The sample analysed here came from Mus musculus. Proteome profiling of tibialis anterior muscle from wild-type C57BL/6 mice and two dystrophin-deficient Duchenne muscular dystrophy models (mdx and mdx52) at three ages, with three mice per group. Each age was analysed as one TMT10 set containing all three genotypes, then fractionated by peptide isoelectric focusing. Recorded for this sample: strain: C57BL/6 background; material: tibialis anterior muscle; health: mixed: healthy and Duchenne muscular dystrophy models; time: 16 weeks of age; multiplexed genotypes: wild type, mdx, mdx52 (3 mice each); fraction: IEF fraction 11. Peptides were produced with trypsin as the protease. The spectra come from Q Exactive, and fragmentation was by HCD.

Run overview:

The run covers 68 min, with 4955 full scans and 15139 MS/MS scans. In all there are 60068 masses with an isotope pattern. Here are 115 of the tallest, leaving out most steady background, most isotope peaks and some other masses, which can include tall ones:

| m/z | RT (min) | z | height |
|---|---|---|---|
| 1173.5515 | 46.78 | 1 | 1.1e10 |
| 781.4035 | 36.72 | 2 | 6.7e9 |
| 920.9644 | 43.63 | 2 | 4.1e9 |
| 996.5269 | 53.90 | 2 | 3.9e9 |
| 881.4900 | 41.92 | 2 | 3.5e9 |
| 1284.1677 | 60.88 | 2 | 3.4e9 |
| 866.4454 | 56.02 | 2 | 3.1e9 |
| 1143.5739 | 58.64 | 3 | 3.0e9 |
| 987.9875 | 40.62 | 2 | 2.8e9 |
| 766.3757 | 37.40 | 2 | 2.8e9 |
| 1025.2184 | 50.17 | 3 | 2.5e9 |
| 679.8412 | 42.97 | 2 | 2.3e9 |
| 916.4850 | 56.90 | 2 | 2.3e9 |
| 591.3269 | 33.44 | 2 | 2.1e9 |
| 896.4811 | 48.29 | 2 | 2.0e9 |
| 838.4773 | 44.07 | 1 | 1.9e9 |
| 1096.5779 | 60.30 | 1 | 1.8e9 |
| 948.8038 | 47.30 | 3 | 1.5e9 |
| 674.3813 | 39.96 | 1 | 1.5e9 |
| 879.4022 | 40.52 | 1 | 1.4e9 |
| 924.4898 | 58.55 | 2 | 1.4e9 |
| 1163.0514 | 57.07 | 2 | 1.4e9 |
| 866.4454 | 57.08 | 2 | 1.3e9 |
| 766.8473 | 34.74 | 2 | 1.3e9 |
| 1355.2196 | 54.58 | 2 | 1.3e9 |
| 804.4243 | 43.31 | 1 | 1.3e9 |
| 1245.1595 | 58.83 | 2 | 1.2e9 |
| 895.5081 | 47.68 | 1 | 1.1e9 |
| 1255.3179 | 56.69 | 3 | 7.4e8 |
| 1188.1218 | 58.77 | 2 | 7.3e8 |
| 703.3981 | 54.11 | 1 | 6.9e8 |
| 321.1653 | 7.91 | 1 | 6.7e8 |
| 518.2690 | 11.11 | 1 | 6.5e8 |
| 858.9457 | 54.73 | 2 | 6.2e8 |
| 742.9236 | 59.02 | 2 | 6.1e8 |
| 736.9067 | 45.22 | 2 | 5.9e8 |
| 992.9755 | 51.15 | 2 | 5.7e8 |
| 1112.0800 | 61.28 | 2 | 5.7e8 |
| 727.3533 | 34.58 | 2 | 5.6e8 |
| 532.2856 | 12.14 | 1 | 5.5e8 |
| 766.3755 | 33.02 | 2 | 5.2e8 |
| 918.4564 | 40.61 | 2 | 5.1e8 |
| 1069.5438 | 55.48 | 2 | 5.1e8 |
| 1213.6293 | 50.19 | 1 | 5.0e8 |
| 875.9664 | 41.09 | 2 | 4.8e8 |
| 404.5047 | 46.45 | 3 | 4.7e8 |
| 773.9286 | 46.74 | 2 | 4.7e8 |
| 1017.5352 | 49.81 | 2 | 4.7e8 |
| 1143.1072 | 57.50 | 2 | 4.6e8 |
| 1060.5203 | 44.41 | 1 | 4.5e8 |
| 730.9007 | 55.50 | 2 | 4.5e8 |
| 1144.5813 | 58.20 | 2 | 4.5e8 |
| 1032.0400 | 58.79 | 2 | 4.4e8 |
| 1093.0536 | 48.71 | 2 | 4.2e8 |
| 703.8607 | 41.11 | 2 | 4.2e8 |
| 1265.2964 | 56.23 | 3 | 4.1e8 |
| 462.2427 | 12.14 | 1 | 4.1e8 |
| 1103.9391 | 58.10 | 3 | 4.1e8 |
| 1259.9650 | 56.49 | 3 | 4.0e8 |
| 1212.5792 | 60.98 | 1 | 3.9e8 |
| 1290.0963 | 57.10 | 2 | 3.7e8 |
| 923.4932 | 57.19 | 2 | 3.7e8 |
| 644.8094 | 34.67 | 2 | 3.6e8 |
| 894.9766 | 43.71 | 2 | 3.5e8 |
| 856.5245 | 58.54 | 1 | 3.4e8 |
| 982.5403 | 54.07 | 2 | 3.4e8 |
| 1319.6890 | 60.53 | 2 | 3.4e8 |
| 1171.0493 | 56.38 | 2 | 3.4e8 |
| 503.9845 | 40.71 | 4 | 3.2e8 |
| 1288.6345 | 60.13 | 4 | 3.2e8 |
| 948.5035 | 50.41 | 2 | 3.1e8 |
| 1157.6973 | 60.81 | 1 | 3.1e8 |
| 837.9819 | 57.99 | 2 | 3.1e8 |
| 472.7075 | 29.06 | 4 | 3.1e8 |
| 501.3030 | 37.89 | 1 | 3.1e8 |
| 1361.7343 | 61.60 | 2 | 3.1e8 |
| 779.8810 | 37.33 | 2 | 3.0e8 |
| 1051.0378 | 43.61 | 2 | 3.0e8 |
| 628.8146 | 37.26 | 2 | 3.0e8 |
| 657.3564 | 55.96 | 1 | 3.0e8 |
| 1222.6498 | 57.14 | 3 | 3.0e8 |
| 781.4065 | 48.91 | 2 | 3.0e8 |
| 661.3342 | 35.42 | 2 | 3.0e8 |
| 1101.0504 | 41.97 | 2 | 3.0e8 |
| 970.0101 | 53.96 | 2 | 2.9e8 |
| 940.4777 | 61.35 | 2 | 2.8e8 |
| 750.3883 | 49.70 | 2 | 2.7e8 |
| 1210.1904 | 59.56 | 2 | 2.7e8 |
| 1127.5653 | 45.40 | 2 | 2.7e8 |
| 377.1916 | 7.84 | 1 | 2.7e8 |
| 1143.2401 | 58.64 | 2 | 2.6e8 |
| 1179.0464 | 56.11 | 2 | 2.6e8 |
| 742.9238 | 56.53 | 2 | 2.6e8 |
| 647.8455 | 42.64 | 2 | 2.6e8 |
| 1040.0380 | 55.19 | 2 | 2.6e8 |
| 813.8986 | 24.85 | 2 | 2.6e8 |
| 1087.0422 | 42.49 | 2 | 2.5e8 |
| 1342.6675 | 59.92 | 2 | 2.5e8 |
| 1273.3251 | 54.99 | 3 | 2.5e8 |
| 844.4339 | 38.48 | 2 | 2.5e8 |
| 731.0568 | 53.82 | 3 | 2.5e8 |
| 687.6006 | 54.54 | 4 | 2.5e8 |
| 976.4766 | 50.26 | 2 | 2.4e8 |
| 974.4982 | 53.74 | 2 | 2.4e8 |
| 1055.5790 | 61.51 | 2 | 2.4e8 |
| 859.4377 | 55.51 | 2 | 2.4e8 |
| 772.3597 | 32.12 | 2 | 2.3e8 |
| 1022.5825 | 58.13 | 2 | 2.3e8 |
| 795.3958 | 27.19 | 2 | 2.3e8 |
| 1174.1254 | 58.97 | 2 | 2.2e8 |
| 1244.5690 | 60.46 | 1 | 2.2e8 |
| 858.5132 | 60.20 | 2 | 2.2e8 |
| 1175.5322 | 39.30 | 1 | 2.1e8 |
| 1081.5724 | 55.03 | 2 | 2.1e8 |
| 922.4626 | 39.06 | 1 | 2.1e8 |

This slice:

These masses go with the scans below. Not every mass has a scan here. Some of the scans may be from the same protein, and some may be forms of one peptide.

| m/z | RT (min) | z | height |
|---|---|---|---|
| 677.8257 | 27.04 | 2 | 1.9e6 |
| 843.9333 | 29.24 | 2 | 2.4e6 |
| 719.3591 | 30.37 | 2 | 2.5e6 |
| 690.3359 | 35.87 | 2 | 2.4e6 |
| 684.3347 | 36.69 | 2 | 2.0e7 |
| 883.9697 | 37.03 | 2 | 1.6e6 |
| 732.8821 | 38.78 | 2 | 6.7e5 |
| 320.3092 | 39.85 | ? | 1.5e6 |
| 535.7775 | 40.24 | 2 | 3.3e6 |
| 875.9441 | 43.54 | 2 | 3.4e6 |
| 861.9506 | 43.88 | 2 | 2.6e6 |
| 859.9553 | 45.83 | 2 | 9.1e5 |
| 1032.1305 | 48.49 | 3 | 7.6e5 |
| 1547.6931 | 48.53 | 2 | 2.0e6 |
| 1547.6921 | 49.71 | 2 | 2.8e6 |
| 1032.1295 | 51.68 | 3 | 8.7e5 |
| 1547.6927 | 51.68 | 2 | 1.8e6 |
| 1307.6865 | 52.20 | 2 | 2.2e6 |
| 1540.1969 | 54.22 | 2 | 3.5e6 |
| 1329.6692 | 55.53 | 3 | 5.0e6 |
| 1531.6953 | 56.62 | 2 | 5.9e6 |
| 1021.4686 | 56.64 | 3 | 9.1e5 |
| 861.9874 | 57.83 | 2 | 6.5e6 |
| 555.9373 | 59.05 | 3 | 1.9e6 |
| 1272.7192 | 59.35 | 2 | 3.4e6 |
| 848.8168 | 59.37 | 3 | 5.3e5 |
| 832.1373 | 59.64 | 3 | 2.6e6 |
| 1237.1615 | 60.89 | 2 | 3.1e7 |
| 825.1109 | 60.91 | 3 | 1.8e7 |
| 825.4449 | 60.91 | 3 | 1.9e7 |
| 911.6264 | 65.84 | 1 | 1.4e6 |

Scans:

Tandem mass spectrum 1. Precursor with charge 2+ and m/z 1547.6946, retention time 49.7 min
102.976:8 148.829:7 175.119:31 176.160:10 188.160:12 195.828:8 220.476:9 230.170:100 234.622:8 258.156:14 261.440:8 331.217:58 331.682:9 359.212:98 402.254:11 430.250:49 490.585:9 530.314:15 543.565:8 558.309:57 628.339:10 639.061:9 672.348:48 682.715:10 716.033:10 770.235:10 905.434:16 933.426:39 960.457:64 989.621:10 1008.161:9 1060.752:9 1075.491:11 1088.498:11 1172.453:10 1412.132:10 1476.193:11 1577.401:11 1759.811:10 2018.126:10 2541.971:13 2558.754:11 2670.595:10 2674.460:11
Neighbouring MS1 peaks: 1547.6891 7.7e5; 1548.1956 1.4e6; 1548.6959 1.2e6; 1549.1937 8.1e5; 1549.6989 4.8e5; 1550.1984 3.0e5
Leading candidate: (tmt)-EAQNTC(cam)AM(ox)LTTFNEVDM(ox)SNIQEMR
How sure: low
Close rivals: (tmt)-EAQNTC(cam)AM(ox)LTTFNEVDMSNIQEM(ox)R (very low); (tmt)-EAQNTC(cam)AMLTTFNEVDM(ox)SNIQEM(ox)R (very low)
Localization is not certain.
Peak identities, assuming the first: y1 175.12; intact tag 230.17; a1 331.22; b1 359.21; a2 402.25; b2 430.25; a3 530.31; b3 558.31; b4 672.35; a6 905.43; b6 933.43; y8-CH4SO 960.46

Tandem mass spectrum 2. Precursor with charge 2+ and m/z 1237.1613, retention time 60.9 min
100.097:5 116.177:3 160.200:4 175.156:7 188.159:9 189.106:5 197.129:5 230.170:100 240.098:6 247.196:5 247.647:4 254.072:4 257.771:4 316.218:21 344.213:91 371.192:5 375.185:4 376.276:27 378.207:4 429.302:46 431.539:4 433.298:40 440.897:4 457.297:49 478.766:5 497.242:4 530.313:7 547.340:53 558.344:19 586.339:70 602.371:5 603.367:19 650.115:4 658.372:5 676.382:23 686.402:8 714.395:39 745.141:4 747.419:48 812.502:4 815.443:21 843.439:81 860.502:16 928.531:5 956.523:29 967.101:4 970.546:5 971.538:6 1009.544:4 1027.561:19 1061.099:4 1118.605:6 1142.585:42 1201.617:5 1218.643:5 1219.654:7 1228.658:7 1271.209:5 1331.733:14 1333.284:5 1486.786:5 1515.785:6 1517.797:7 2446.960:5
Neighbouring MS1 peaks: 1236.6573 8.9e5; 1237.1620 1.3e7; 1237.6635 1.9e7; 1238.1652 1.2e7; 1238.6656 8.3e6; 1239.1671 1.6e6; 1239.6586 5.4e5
Leading candidate: (tmt)-NLEQEIADLTEQIAENGK(tmt)
How sure: high
Peak identities: intact tag 230.17; a1 316.22; b1 344.21; int(LEQ) 371.19; y1 376.28; a2 429.30; y2 433.30; b2 457.30; y3-NH3 530.31; y3 547.34; a3 558.34; b3 586.34; y4-H2O 658.37; y4 676.38; a4 686.40; b4 714.40; y5 747.42; a5 815.44; b5 843.44; y6 860.50; a6 928.53; b6 956.52; y7-H2O 970.55; y7-NH3 971.54; b7-H2O 1009.54; b7 1027.56; b8 1142.59; y9-NH3 1201.62; y9 1218.64; y9 13C 1219.65; p-NH3++ 1228.66; y10 1331.73; y12 1517.80

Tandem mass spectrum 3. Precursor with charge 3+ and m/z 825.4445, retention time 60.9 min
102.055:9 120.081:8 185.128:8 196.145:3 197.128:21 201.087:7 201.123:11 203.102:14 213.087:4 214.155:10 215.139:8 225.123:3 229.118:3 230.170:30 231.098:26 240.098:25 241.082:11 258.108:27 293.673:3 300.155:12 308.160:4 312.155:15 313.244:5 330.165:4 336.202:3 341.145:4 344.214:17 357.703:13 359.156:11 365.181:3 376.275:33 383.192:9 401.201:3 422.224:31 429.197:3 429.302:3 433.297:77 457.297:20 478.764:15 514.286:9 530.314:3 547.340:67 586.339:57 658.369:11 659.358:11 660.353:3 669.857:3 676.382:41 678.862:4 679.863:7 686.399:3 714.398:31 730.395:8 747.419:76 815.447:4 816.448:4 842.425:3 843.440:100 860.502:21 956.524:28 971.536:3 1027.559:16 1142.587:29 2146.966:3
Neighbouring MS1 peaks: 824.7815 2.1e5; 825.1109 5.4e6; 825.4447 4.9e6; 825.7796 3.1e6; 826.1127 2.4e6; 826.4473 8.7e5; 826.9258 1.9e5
Leading candidate: (tmt)-NLEQEIADLTEQIAENGK(tmt) selected as M+1
How sure: high
Peak identities: imm. E 102.06; int(IA) 185.13; int(LT-H2O) 197.13; int(AE) 201.09; int(DL-CO) 201.12; int(TE-CO) 203.10; int(TE-H2O) 213.09; int(LT) 215.14; int(DL) 229.12; intact tag 230.17; int(TE) 231.10; int(EQ-H2O) 240.10; int(EQ) 258.11; int(IAD) 300.16; int(DLT-H2O) 312.16; int(DLT) 330.17; int(TEQ-H2O) 341.15; b1 344.21; int(TEQ) 359.16; y1 376.28; int(ADLT) 401.20; int(EIAD) 429.20; a2 429.30; y2 433.30; b2 457.30; y3-NH3 530.31; y3 547.34; b3 586.34; y4-H2O 658.37; y4-NH3 659.36; y4 676.38; a4 686.40; b4 714.40; y5-NH3 730.40; y5 747.42; a5 815.45; a5 13C 816.45; b5 843.44; y6 860.50; b6 956.52; y7-NH3 971.54; b7 1027.56; b8 1142.59

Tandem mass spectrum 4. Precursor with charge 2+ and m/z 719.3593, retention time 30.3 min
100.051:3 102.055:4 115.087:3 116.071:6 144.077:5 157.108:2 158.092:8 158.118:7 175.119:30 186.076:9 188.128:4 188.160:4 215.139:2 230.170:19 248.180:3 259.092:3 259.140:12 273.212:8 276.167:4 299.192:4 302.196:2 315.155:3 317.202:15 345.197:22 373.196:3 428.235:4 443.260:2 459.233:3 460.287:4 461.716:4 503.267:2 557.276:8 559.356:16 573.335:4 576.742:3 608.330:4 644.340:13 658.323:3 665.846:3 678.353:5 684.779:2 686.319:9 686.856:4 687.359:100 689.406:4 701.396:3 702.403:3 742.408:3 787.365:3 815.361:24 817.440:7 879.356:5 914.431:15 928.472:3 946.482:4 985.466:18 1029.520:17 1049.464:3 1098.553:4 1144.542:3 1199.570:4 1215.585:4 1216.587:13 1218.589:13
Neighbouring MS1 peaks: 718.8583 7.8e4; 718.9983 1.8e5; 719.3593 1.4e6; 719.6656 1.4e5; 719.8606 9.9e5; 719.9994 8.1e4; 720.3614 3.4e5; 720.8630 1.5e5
Leading candidate: (tmt)-N(deam)M(ox)EEEVAITR
How sure: high
Peak identities: imm. E 102.06; y1-H2O 157.11; y1-NH3 158.09; y1 175.12; intact tag 230.17; y2-NH3 259.14; y2 276.17; a1 317.20; b1 345.20; b2-CH4SO 428.24; y4-NH3 443.26; y4 460.29; b3-CH4SO 557.28; y5 559.36; b4-CH4SO 686.32; p-CH4SO++ 687.36; b5-CH4SO 815.36; y7 817.44; b5 879.36; b6-CH4SO 914.43; y8-H2O 928.47; y8 946.48; b7-CH4SO 985.47; y9-CH4SO 1029.52; b7 1049.46; b8-CH4SO 1098.55; b8-H2O 1144.54

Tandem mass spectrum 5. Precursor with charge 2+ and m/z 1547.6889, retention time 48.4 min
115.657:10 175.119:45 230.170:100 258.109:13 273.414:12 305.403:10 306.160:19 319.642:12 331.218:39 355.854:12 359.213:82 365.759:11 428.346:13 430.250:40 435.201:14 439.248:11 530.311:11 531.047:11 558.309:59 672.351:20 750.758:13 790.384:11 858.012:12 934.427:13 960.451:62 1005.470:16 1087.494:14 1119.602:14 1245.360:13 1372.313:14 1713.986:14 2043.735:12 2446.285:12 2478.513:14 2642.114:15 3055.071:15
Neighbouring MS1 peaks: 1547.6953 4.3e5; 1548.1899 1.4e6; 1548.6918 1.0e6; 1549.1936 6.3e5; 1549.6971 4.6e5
Leading candidate: (tmt)-EAQNTC(cam)AM(ox)LTTFNEVDM(ox)SNIQEMR
How sure: fairly high
Peak identities: y1 175.12; intact tag 230.17; int(QE) 258.11; y2 306.16; a1 331.22; b1 359.21; b2 430.25; y3 435.20; a3 530.31; b3 558.31; b4 672.35; y6 790.38; y8-CH4SO 960.45

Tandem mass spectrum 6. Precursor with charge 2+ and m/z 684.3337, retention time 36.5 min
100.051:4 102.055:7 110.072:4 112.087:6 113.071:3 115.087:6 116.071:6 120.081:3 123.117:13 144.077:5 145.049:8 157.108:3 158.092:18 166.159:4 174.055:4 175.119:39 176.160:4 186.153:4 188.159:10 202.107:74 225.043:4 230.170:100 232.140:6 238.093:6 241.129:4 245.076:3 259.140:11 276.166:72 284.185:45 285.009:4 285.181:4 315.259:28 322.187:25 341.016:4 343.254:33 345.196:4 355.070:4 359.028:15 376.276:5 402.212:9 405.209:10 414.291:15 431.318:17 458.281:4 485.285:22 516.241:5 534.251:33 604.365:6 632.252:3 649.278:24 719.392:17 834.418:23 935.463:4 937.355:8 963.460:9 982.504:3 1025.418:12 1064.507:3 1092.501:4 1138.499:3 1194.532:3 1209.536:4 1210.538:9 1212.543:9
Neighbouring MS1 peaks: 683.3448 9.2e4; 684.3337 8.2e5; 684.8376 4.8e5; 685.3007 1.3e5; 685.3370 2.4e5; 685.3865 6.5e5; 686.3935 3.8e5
Leading candidate: (tmt)-IAW(kyn)DDEETR
How sure: fairly high
Peak identities: imm. E 102.06; imm. R-NH3 112.09; y1-H2O 157.11; y1-NH3 158.09; y1 175.12; intact tag 230.17; int(DE) 245.08; y2-NH3 259.14; y2 276.17; a1 315.26; b1 343.25; y3 405.21; b2 414.29; y4-H2O 516.24; y4 534.25; b3 604.37; y5-NH3 632.25; y5 649.28; b4 719.39; b5 834.42; a6 935.46; y7-NH3 937.36; b6 963.46; y8 1025.42; a7 1064.51; b7 1092.50

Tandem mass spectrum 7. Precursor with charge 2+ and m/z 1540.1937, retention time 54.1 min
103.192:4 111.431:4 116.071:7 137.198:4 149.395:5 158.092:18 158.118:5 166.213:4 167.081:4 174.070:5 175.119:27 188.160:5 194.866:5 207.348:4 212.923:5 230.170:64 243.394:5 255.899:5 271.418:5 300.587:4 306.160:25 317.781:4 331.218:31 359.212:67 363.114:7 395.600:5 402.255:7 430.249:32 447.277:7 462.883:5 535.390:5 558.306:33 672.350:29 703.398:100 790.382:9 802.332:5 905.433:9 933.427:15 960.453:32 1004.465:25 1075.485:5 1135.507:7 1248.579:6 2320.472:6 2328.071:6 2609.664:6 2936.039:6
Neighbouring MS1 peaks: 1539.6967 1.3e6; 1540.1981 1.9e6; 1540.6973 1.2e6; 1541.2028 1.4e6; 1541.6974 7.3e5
Leading candidate: (tmt)-EAQNTC(cam)AMLTTFNEVDM(ox)SNIQEMR selected as M+1
How sure: fairly high
Peak identities: y1-NH3 158.09; y1 175.12; intact tag 230.17; y2 306.16; a1 331.22; b1 359.21; int(C(cam)AM) 363.11; a2 402.26; b2 430.25; b3 558.31; b4 672.35; y6 790.38; a6 905.43; b6 933.43; y8-CH4SO 960.45; b7 1004.47; y9-CH4SO 1075.49; b8 1135.51; b9 1248.58

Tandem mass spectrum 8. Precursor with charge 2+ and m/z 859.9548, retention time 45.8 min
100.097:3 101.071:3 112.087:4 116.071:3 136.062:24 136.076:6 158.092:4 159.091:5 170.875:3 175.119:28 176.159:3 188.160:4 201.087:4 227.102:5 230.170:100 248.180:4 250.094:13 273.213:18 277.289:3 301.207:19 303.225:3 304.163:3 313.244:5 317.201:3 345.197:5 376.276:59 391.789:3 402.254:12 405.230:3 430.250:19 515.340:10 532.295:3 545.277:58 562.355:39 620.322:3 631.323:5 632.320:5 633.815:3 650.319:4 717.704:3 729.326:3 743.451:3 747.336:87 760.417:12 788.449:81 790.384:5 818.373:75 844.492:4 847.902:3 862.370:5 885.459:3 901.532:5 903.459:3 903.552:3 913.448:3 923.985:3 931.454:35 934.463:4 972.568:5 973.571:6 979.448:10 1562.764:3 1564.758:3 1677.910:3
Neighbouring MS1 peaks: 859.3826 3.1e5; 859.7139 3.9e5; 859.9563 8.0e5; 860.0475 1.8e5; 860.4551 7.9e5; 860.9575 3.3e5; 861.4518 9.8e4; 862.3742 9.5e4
Leading candidate: (tmt)-AEDSDAIPEWK(tmt)
How sure: high
Peak identities: imm. W 159.09; int(PE) 227.10; intact tag 230.17; a1 273.21; b1 301.21; y1 376.28; a2 402.25; b2 430.25; b3 545.28; y2 562.36; b5-H2O 729.33; b5 747.34; y4 788.45; b6 818.37; y5 901.53; a7 903.46; b7-H2O 913.45; b7 931.45; y6 972.57; y6 13C 973.57

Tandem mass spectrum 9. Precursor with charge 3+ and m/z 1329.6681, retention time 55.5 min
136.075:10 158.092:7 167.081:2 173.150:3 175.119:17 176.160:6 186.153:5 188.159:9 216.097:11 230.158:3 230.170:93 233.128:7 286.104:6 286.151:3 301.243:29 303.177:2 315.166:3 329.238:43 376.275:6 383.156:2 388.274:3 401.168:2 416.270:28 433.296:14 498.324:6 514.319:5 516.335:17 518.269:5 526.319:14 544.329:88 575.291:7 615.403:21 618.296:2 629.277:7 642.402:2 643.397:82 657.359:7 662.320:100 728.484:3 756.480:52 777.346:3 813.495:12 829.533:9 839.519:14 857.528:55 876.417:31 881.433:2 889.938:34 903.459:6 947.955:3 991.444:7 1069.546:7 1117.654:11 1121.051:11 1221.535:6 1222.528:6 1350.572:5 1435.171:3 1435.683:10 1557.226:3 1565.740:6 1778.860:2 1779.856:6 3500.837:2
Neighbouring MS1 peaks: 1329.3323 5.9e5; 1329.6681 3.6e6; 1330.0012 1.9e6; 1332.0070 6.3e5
Leading candidate: (tmt)-VSQVLTPYPSESLDTFVDAK(tmt)ETEDVDSGGGTQR selected as M+1
How sure: high
Peak identities: imm. Y 136.08; y1-NH3 158.09; y1 175.12; int(SQ) 216.10; intact tag 230.17; y2-NH3 286.15; a1 301.24; y2 303.18; int(SQV) 315.17; b1 329.24; a2 388.27; int(PSES) 401.17; b2 416.27; a3 516.34; y5 518.27; b3-H2O 526.32; b3 544.33; y6 575.29; a4 615.40; int(PSESLD) 629.28; b4 643.40; y7 662.32; a5 728.48; b5 756.48; y8 777.35; a6 829.53; b6-H2O 839.52; b6 857.53; y9 876.42; y15-NH3++ 881.43; y15++ 889.94; y10 991.44; b8 1117.65; y19++ 1121.05; y12 1221.54; y12 13C 1222.53; y13 1350.57; y25++ 1435.17; y25++ 13C 1435.68; y15 1778.86; y15 13C 1779.86

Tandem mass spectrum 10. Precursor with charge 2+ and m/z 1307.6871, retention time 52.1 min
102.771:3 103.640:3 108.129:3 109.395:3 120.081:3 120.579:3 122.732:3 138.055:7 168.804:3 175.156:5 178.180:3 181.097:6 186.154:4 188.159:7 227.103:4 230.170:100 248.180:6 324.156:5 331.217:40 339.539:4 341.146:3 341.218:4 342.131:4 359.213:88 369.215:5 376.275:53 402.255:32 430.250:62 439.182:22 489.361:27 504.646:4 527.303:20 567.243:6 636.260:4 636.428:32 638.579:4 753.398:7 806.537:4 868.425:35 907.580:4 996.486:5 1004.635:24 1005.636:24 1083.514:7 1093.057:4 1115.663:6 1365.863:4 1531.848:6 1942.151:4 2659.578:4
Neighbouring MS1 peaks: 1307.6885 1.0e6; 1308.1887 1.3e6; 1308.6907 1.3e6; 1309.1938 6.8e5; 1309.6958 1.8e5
Leading candidate: (tmt)-EAPPEDQSPTAEEPTGIFLK(tmt)
How sure: high
Peak identities: imm. F 120.08; int(PE) 227.10; intact tag 230.17; int(PPE) 324.16; a1 331.22; int(PED) 342.13; b1 359.21; int(PTGI) 369.22; y1 376.28; a2 402.26; b2 430.25; int(PPED) 439.18; y2 489.36; b3 527.30; int(PPEDQ) 567.24; y3 636.43; b5 753.40; y5 806.54; b6 868.43; y6 907.58; b7 996.49; y7 1004.64; y7 13C 1005.64; b8 1083.51; y18++ 1093.06; y8-H2O 1115.66; y12 1531.85

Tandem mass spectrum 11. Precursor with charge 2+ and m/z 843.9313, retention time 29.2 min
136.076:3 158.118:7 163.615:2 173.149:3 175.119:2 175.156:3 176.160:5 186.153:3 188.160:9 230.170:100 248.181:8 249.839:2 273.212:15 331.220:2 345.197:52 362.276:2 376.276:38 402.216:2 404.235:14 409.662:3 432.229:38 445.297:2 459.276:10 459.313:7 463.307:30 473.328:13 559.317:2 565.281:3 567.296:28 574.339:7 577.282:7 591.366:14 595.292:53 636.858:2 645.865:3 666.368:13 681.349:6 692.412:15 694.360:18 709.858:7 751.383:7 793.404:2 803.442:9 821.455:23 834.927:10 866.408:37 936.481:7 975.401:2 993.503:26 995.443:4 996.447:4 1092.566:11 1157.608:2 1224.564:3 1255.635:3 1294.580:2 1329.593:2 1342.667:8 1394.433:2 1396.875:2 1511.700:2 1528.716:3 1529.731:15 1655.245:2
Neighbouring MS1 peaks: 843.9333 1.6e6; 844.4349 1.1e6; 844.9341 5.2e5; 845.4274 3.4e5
Leading candidate: (tmt)-DSYVGDETQSK(tmt)
How sure: medium
Peak identities: imm. Y 136.08; intact tag 230.17; b1 345.20; y1 376.28; a2 404.24; b2 432.23; y2-H2O 445.30; y2 463.31; a3 567.30; y3-NH3 574.34; b3-H2O 577.28; y3 591.37; b3 595.29; a4 666.37; y4 692.41; b4 694.36; b5 751.38; y5-H2O 803.44; y5 821.46; p-H2O++ 834.93; b6 866.41; y6 936.48; y7 993.50; b7 995.44; b7 13C 996.45; y8 1092.57; b9 1224.56; y9 1255.64; y10 1342.67

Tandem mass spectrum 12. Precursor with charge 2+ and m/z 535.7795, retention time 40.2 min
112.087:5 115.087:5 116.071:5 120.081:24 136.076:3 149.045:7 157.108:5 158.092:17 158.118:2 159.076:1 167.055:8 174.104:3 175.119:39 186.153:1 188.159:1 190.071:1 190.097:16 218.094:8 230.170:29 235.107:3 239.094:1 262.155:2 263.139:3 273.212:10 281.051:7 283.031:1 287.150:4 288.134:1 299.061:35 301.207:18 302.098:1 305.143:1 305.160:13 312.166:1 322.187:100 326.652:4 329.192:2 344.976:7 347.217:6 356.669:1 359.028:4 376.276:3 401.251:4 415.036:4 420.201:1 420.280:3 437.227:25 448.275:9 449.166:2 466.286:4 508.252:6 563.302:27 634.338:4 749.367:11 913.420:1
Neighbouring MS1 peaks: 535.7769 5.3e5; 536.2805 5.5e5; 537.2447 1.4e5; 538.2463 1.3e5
Leading candidate: (tmt)-AFN(deam)ADFR
How sure: high
Peak identities: imm. R-NH3 112.09; imm. F 120.08; y1-H2O 157.11; y1-NH3 158.09; y1 175.12; intact tag 230.17; a1 273.21; b1 301.21; int(N(deam)AD) 302.10; y2-NH3 305.16; y2 322.19; a2 420.28; b2 448.28; int(FN(deam)AD) 449.17; y4 508.25; b3 563.30; b4 634.34; b5 749.37

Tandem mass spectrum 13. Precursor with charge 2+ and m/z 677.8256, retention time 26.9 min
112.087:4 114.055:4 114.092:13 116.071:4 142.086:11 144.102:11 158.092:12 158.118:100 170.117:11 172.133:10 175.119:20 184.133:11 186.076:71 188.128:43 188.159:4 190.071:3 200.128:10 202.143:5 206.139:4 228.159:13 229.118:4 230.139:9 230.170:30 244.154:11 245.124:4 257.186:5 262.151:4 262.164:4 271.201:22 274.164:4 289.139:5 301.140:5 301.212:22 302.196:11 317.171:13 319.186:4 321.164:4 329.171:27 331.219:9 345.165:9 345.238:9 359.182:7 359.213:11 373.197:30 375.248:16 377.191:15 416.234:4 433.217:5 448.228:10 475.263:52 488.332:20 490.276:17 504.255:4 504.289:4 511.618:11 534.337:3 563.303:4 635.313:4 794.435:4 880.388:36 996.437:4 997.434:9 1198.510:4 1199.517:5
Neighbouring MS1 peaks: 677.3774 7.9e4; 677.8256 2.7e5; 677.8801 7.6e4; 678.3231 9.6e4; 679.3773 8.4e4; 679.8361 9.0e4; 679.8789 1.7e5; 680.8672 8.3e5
Leading candidate: (tmt)-EGFDSDVNSR
How sure: high
Peak identities: imm. R-NH3 112.09; y1-NH3 158.09; y1 175.12; intact tag 230.17; y2-NH3 245.12; y2 262.15; a1 331.22; b1 359.21; b2 416.23; y4 475.26; b3 563.30; b6 880.39; y9 996.44

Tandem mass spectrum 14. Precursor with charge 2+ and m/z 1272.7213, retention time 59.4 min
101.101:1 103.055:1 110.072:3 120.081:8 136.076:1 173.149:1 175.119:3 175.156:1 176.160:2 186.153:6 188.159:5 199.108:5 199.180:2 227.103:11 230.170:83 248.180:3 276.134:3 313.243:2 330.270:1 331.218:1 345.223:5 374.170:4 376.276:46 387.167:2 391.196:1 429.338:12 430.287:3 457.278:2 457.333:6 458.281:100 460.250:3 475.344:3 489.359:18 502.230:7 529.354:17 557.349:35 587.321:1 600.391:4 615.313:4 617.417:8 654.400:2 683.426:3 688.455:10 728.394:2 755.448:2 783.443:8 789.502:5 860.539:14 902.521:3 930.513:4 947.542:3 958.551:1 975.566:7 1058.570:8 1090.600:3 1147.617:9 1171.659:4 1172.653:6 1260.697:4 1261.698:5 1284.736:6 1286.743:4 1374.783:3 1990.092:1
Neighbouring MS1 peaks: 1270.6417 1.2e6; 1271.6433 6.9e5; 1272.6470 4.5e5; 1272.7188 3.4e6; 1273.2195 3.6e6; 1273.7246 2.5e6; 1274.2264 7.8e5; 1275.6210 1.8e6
Leading candidate: (tmt)-K(succ)VPEFQLLIGDDATAQLK(tmt)
How sure: fairly high
Peak identities: imm. F 120.08; int(PE-CO) 199.11; int(PE) 227.10; intact tag 230.17; int(FQ) 276.13; int(PEF) 374.17; y1 376.28; a1 430.29; b1 458.28; y2 489.36; int(PEFQ) 502.23; a2 529.35; b2 557.35; y3-NH3 600.39; int(PEFQL) 615.31; y3 617.42; b3 654.40; y4 688.46; int(PEFQLL) 728.39; a4 755.45; b4 783.44; y5 789.50; y6 860.54; a5 902.52; b5 930.51; y7 975.57; b6 1058.57; y8 1090.60; y9 1147.62; b7 1171.66; y10 1260.70; y10 13C 1261.70; b8 1284.74

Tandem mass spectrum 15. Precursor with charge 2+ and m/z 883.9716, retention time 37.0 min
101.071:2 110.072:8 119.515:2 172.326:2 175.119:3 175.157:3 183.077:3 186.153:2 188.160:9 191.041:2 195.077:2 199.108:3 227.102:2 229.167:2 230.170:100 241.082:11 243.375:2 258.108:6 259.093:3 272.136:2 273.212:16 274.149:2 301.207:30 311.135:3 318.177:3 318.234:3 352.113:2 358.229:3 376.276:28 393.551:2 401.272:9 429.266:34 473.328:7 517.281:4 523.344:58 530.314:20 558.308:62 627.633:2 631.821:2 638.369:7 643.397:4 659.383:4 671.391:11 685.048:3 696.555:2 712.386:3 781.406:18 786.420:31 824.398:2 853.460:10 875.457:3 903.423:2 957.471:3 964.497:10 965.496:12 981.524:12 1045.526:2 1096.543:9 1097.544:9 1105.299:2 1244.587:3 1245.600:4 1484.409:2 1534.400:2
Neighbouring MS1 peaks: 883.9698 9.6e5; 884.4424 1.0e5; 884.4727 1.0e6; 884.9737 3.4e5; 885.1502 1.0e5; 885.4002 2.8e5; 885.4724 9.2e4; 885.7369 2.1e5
Leading candidate: (tmt)-AQEIDQTNDFK(tmt)
How sure: high
Peak identities: imm. Q 101.07; intact tag 230.17; int(QE) 258.11; a1 273.21; b1 301.21; y1 376.28; a2 401.27; b2 429.27; y2 523.34; a3 530.31; b3 558.31; y3 638.37; a4 643.40; b4 671.39; b5 786.42; y5 853.46; p-NH3++ 875.46; y6-NH3 964.50; y6-NH3 13C 965.50; y6 981.52; y7 1096.54; y7 13C 1097.54; b9 1244.59; b9 13C 1245.60

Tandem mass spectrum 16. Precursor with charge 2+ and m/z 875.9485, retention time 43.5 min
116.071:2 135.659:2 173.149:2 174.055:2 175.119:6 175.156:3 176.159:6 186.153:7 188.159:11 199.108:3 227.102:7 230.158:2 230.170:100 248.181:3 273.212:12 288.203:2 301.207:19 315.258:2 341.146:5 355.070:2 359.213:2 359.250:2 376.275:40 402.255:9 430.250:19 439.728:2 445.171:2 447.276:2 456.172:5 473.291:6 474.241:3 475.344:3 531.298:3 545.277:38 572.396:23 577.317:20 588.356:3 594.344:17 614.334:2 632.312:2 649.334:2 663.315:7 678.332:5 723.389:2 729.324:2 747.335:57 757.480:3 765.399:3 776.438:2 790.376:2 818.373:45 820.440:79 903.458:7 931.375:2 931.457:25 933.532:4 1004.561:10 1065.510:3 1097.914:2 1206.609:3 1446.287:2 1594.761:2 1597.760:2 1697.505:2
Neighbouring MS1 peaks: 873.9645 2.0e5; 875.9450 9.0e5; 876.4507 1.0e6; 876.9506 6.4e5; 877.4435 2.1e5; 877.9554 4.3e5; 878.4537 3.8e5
Relative to scan 8, the neutral mass is about 31.99 Da heavier. Shared peaks include scan 8's b1, b2, b3, b5, b6, b7 and y1. Shifted by that mass: scan 8's y2 to 594.34, y4 to 820.44, y5 to 933.53, y6 to 1004.56.
Leading candidate: (tmt)-AEDSDAIPEW(diox)K(tmt)
How sure: fairly high
Peak identities: int(PE-CO) 199.11; int(PE) 227.10; intact tag 230.17; a1 273.21; b1 301.21; y1-NH3 359.25; y1 376.28; a2 402.26; b2 430.25; int(PEW(diox)) 445.17; b3 545.28; y2-NH3 577.32; y2 594.34; b4 632.31; y3 723.39; b5-H2O 729.32; b5 747.34; a6 790.38; b6 818.37; y4 820.44; a7 903.46; b7 931.46; y5 933.53; y6 1004.56; y8 1206.61

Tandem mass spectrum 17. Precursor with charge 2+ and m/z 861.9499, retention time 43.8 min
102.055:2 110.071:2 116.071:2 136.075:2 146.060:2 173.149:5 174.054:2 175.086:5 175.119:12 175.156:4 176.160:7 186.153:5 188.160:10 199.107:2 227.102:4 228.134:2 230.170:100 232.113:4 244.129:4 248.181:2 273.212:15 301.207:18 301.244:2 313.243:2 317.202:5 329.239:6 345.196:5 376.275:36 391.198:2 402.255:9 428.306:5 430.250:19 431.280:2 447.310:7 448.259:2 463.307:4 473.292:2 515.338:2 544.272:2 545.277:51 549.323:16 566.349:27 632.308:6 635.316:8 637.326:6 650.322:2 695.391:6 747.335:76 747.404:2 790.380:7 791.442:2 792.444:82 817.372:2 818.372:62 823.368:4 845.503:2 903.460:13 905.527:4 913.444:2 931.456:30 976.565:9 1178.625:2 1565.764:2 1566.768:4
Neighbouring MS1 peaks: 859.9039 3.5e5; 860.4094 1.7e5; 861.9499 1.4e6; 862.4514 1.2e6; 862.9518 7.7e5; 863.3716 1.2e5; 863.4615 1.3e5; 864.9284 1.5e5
Relative to scan 8, the neutral mass is about 3.99 Da heavier. Recurring here: scan 8's b1, b2, b3, b5, b6, b7 and y1. Moved by the same mass: scan 8's y2 to 566.35, y4 to 792.44, y5 to 905.53, y6 to 976.57.
Leading candidate: (tmt)-AEDSDAIPEW(kyn)K(tmt)
How sure: fairly high
Peak identities: imm. E 102.06; int(PE-CO) 199.11; int(PE) 227.10; intact tag 230.17; a1 273.21; b1 301.21; y1 376.28; a2 402.26; b2 430.25; b3 545.28; y2-NH3 549.32; y2 566.35; b4 632.31; y3 695.39; b5 747.34; a6 790.38; y4 792.44; b6 818.37; a7 903.46; y5 905.53; b7-H2O 913.44; b7 931.46; y6 976.57; y8 1178.63

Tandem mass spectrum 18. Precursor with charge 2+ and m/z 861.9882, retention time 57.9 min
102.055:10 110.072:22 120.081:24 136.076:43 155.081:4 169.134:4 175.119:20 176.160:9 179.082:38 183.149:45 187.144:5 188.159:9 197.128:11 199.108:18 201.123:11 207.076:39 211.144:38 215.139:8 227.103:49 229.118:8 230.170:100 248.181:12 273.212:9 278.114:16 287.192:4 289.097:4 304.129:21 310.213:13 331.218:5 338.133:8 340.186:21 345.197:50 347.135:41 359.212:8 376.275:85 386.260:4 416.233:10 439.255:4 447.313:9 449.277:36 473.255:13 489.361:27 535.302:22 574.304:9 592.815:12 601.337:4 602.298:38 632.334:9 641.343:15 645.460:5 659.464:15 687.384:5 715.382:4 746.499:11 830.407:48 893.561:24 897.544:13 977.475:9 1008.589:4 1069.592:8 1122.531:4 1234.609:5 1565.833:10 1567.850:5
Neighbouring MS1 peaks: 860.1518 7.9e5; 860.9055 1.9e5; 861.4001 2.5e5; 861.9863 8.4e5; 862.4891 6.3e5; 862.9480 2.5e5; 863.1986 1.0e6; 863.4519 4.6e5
Leading candidate: (tmt)-DAGELDFSGLLK(tmt)
How sure: high
Peak identities: imm. E 102.06; imm. F 120.08; intact tag 230.17; b1 345.20; y1 376.28; b2 416.23; b3 473.26; y2 489.36; a4 574.30; b4 602.30; y4 659.46; a5 687.38; b5 715.38; y5 746.50; b6 830.41; y6 893.56; b7 977.48; y7 1008.59; b10 1234.61

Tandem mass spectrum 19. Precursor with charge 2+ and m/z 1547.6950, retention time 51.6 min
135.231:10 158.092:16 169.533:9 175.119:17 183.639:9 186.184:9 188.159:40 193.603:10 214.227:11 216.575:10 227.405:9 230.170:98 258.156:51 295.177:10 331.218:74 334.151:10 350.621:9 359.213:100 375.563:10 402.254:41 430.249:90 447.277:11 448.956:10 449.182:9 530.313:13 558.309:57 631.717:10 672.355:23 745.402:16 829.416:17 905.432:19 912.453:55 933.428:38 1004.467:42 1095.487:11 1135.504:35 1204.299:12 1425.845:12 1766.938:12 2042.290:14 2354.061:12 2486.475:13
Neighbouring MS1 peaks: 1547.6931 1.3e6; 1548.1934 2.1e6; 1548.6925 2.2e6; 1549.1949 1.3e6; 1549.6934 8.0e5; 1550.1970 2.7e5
The same precursor as scan 5, but 3 min later. A modification may sit on another residue here, which would move the fragments between the two sites. The peaks in common include that scan's b1, b2, b3, b4 and y1.
Leading candidate: (tmt)-EAQNTC(cam)AMLTTFNEVDM(ox)SNIQEM(ox)R
How sure: fairly high
Peak identities: y1-NH3 158.09; y1 175.12; intact tag 230.17; y2-CH4SO 258.16; a1 331.22; b1 359.21; a2 402.25; b2 430.25; a3 530.31; b3 558.31; b4 672.36; y7-CH4SO 829.42; a6 905.43; b6 933.43; b7 1004.47; b8 1135.50

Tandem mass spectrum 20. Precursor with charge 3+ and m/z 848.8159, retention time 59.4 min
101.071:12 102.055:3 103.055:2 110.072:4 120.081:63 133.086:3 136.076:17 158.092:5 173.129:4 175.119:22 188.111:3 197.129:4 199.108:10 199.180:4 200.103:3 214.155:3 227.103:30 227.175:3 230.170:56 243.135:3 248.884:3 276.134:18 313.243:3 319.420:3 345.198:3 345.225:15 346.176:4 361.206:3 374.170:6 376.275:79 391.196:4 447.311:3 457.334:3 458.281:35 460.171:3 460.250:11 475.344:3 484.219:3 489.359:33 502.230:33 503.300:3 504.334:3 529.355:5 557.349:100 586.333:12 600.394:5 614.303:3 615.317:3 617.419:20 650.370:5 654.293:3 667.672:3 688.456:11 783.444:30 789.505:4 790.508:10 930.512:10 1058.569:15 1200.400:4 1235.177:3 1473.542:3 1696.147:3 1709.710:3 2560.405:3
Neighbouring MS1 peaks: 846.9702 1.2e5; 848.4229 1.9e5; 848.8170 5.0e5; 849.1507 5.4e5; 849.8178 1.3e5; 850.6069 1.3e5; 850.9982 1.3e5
The same neutral mass as scan 14, in a different charge state and at about the same time. The peaks in common include that scan's b4, b5, b6, y1, y2, y3, y4 and y5.
Leading candidate: (tmt)-K(succ)VPEFQLLIGDDATAQLK(tmt)
How sure: fairly high
Peak identities: imm. Q 101.07; imm. E 102.06; imm. F 120.08; int(VP) 197.13; int(PE-CO) 199.11; int(LL-CO) 199.18; int(AQ) 200.10; int(PE) 227.10; int(LL) 227.18; intact tag 230.17; int(FQ) 276.13; int(PEF) 374.17; y1 376.28; b1 458.28; y2 489.36; int(PEFQ) 502.23; a2 529.36; b2 557.35; b7++ 586.33; y3-NH3 600.39; int(PEFQL) 615.32; y3 617.42; y4 688.46; b4 783.44; y5 789.51; b5 930.51; b6 1058.57

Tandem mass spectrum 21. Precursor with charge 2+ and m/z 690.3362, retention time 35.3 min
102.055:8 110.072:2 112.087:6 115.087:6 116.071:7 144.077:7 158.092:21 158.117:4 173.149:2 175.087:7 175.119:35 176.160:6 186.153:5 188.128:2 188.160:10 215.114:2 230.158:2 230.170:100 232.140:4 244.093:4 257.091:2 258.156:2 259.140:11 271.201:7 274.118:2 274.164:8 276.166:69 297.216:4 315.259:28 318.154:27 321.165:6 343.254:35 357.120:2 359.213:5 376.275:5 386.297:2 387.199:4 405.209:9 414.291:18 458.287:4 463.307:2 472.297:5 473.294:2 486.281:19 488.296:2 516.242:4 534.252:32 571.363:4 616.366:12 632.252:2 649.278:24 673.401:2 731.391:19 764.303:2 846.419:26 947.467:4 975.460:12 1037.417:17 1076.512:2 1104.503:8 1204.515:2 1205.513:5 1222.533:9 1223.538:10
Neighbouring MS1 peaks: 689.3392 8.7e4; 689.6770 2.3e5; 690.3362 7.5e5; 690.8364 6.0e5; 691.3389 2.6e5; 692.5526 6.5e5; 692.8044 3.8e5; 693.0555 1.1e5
Against scan 6, this peptide measures about 12.00 Da heavier. Shared peaks include scan 6's b1, b2, y1, y2, y3, y4 and y5. Moved by the same mass: that scan's b3 to 616.37, b4 to 731.39, b5 to 846.42, b6 to 975.46, b7 to 1104.50.
Leading candidate: (tmt)-IAW(ox)DDEETR
How sure: fairly high
Peak identities: imm. E 102.06; imm. R-NH3 112.09; y1-NH3 158.09; y1 175.12; intact tag 230.17; y2-H2O 258.16; y2-NH3 259.14; int(AW(ox)) 274.12; y2 276.17; a1 315.26; b1 343.25; a2 386.30; y3-H2O 387.20; y3 405.21; b2 414.29; y4-H2O 516.24; y4 534.25; b3 616.37; y5-NH3 632.25; y5 649.28; b4 731.39; y6 764.30; b5 846.42; a6 947.47; b6 975.46; y8 1037.42; a7 1076.51; b7 1104.50

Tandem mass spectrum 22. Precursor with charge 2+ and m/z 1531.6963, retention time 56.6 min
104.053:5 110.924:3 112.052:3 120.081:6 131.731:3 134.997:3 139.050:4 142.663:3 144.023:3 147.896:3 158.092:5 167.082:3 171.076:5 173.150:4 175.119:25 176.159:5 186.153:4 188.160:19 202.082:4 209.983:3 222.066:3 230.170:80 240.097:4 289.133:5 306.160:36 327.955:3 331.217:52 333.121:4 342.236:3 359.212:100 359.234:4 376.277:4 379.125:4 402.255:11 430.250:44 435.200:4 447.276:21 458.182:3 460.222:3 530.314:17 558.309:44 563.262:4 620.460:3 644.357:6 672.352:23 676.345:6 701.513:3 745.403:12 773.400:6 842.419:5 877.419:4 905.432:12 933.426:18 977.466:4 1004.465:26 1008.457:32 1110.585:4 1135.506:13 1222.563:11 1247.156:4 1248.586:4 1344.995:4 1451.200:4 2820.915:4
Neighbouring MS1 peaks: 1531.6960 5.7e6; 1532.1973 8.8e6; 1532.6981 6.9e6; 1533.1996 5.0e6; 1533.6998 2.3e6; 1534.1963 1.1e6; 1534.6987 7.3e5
Compared with scan 5, the neutral mass is about 31.99 Da lighter. Recurring here: that scan's b1, b2, b3, b4, y1, y2 and y3.
Leading candidate: (tmt)-EAQNTC(cam)AMLTTFNEVDMSNIQEMR
How sure: high
Peak identities: imm. M 104.05; imm. F 120.08; y1-NH3 158.09; y1 175.12; int(SN) 202.08; intact tag 230.17; y2-NH3 289.13; y2 306.16; a1 331.22; int(TC(cam)A) 333.12; b1 359.21; a2 402.26; b2 430.25; y3 435.20; a3 530.31; b3 558.31; y4 563.26; a4 644.36; b4 672.35; y5 676.35; a5 745.40; b5 773.40; y7 877.42; a6 905.43; b6 933.43; b7 1004.47; y8 1008.46; b8 1135.51; y10 1222.56; b9 1248.59

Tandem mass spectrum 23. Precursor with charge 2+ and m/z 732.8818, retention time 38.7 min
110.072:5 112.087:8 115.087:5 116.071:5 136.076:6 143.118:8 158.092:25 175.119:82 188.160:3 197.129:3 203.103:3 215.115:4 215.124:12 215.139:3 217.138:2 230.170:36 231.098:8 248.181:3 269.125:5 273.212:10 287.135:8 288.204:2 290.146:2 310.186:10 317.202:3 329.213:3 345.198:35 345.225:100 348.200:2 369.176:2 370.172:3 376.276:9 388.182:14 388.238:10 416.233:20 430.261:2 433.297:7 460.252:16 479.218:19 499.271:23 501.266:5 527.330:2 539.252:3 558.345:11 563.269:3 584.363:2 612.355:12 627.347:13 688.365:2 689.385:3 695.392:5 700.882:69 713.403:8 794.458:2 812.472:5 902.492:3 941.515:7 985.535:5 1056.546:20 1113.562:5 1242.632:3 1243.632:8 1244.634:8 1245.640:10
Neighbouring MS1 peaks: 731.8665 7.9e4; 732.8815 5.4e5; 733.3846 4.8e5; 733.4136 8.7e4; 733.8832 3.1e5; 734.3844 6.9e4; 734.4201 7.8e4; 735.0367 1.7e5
Leading candidate: (tmt)-DAM(ox)ITVEDGIR
How sure: high
Peak identities: imm. R-NH3 112.09; y1-NH3 158.09; y1 175.12; int(IT-H2O) 197.13; int(IT) 215.14; intact tag 230.17; y2 288.20; a1 317.20; b1 345.20; y3 345.23; a2 388.24; b2 416.23; y4 460.25; b3-CH4SO 499.27; b3 563.27; b4-CH4SO 612.36; y6 688.37; p-CH4SO++ 700.88; b5-CH4SO 713.40; b6-CH4SO 812.47; y8 902.49; b7-CH4SO 941.52; y9-CH4SO 985.54; b8-CH4SO 1056.55; b9-CH4SO 1113.56

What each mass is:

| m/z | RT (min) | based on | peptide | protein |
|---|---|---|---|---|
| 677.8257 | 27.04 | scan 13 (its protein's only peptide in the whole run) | (tmt)-EGFDSDVNSR | Elp5 (rests on one peptide) |
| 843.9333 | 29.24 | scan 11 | (tmt)-DSYVGDETQSK(tmt) (uncertain) | - |
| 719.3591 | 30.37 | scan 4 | (tmt)-N(deam)M(ox)EEEVAITR | Ogdh |
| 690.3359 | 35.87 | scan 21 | (tmt)-IAW(ox)DDEETR | Pcca |
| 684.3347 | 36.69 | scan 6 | (tmt)-IAW(kyn)DDEETR | Pcca |
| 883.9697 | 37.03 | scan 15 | (tmt)-AQEIDQTNDFK(tmt) | Ivd |
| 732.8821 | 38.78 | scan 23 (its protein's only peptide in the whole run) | (tmt)-DAM(ox)ITVEDGIR | Eps8 (rests on one peptide) |
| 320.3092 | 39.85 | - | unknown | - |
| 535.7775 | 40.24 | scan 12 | (tmt)-AFN(deam)ADFR | Ivd (or a close relative) |
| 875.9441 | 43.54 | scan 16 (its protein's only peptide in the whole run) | (tmt)-AEDSDAIPEW(diox)K(tmt) | Ank1 (rests on one peptide) |
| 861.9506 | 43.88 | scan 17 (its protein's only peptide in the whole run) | (tmt)-AEDSDAIPEW(kyn)K(tmt) | Ank1 (rests on one peptide) |
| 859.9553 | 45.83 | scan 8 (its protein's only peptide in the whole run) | (tmt)-AEDSDAIPEWK(tmt) | Ank1 (rests on one peptide) |
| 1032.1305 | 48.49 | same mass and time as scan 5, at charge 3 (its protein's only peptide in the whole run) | (tmt)-EAQNTC(cam)AM(ox)LTTFNEVDM(ox)SNIQEMR | Dlst (rests on one peptide) |
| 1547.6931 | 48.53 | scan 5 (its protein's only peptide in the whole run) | (tmt)-EAQNTC(cam)AM(ox)LTTFNEVDM(ox)SNIQEMR | Dlst (rests on one peptide) |
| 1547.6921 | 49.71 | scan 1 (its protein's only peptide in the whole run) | (tmt)-EAQNTC(cam)AM(ox)LTTFNEVDM(ox)SNIQEMR (site uncertain) | Dlst (rests on one peptide) |
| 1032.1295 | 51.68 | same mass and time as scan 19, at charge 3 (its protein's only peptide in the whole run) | (tmt)-EAQNTC(cam)AMLTTFNEVDM(ox)SNIQEM(ox)R | Dlst (rests on one peptide) |
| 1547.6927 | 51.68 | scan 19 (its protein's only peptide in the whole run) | (tmt)-EAQNTC(cam)AMLTTFNEVDM(ox)SNIQEM(ox)R | Dlst (rests on one peptide) |
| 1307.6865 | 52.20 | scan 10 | (tmt)-EAPPEDQSPTAEEPTGIFLK(tmt) | Mybpc2 |
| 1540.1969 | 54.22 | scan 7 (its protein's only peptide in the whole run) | (tmt)-EAQNTC(cam)AMLTTFNEVDM(ox)SNIQEMR selected as M+1 | Dlst (rests on one peptide) |
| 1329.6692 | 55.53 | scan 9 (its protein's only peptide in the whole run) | (tmt)-VSQVLTPYPSESLDTFVDAK(tmt)ETEDVDSGGGTQR selected as M+1 | Ttn (rests on one peptide) |
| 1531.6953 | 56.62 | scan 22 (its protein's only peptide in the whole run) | (tmt)-EAQNTC(cam)AMLTTFNEVDMSNIQEMR | Dlst (rests on one peptide) |
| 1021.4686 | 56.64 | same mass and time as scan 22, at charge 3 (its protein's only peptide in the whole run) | (tmt)-EAQNTC(cam)AMLTTFNEVDMSNIQEMR | Dlst (rests on one peptide) |
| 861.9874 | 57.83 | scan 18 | (tmt)-DAGELDFSGLLK(tmt) | Mybpc2 |
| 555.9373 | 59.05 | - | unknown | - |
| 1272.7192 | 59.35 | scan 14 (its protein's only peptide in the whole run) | (tmt)-K(succ)VPEFQLLIGDDATAQLK(tmt) | Mpi (rests on one peptide) |
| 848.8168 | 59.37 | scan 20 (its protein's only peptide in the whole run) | (tmt)-K(succ)VPEFQLLIGDDATAQLK(tmt) | Mpi (rests on one peptide) |
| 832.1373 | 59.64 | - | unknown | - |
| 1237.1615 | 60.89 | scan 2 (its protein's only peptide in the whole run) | (tmt)-NLEQEIADLTEQIAENGK(tmt) | Myh3 (rests on one peptide) |
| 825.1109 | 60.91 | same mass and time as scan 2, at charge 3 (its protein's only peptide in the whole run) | (tmt)-NLEQEIADLTEQIAENGK(tmt) | Myh3 (rests on one peptide) |
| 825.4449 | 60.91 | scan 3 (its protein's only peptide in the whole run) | (tmt)-NLEQEIADLTEQIAENGK(tmt) selected as M+1 | Myh3 (rests on one peptide) |
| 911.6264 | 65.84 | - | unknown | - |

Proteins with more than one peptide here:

- Scans 10 and 18: 2 peptides of Myosin-binding protein C, fast-type (Mybpc2, Q5XKE0). These scans cover residues 33-52 and 174-185 of its 1136 residues.
- Scans 12 and 15: 2 peptides of Isovaleryl-CoA dehydrogenase, mitochondrial (Ivd, Q9JHI5). These scans cover residues 66-76 and 418-424 of its 424 residues. 1 of the peptides could also come from a close relative.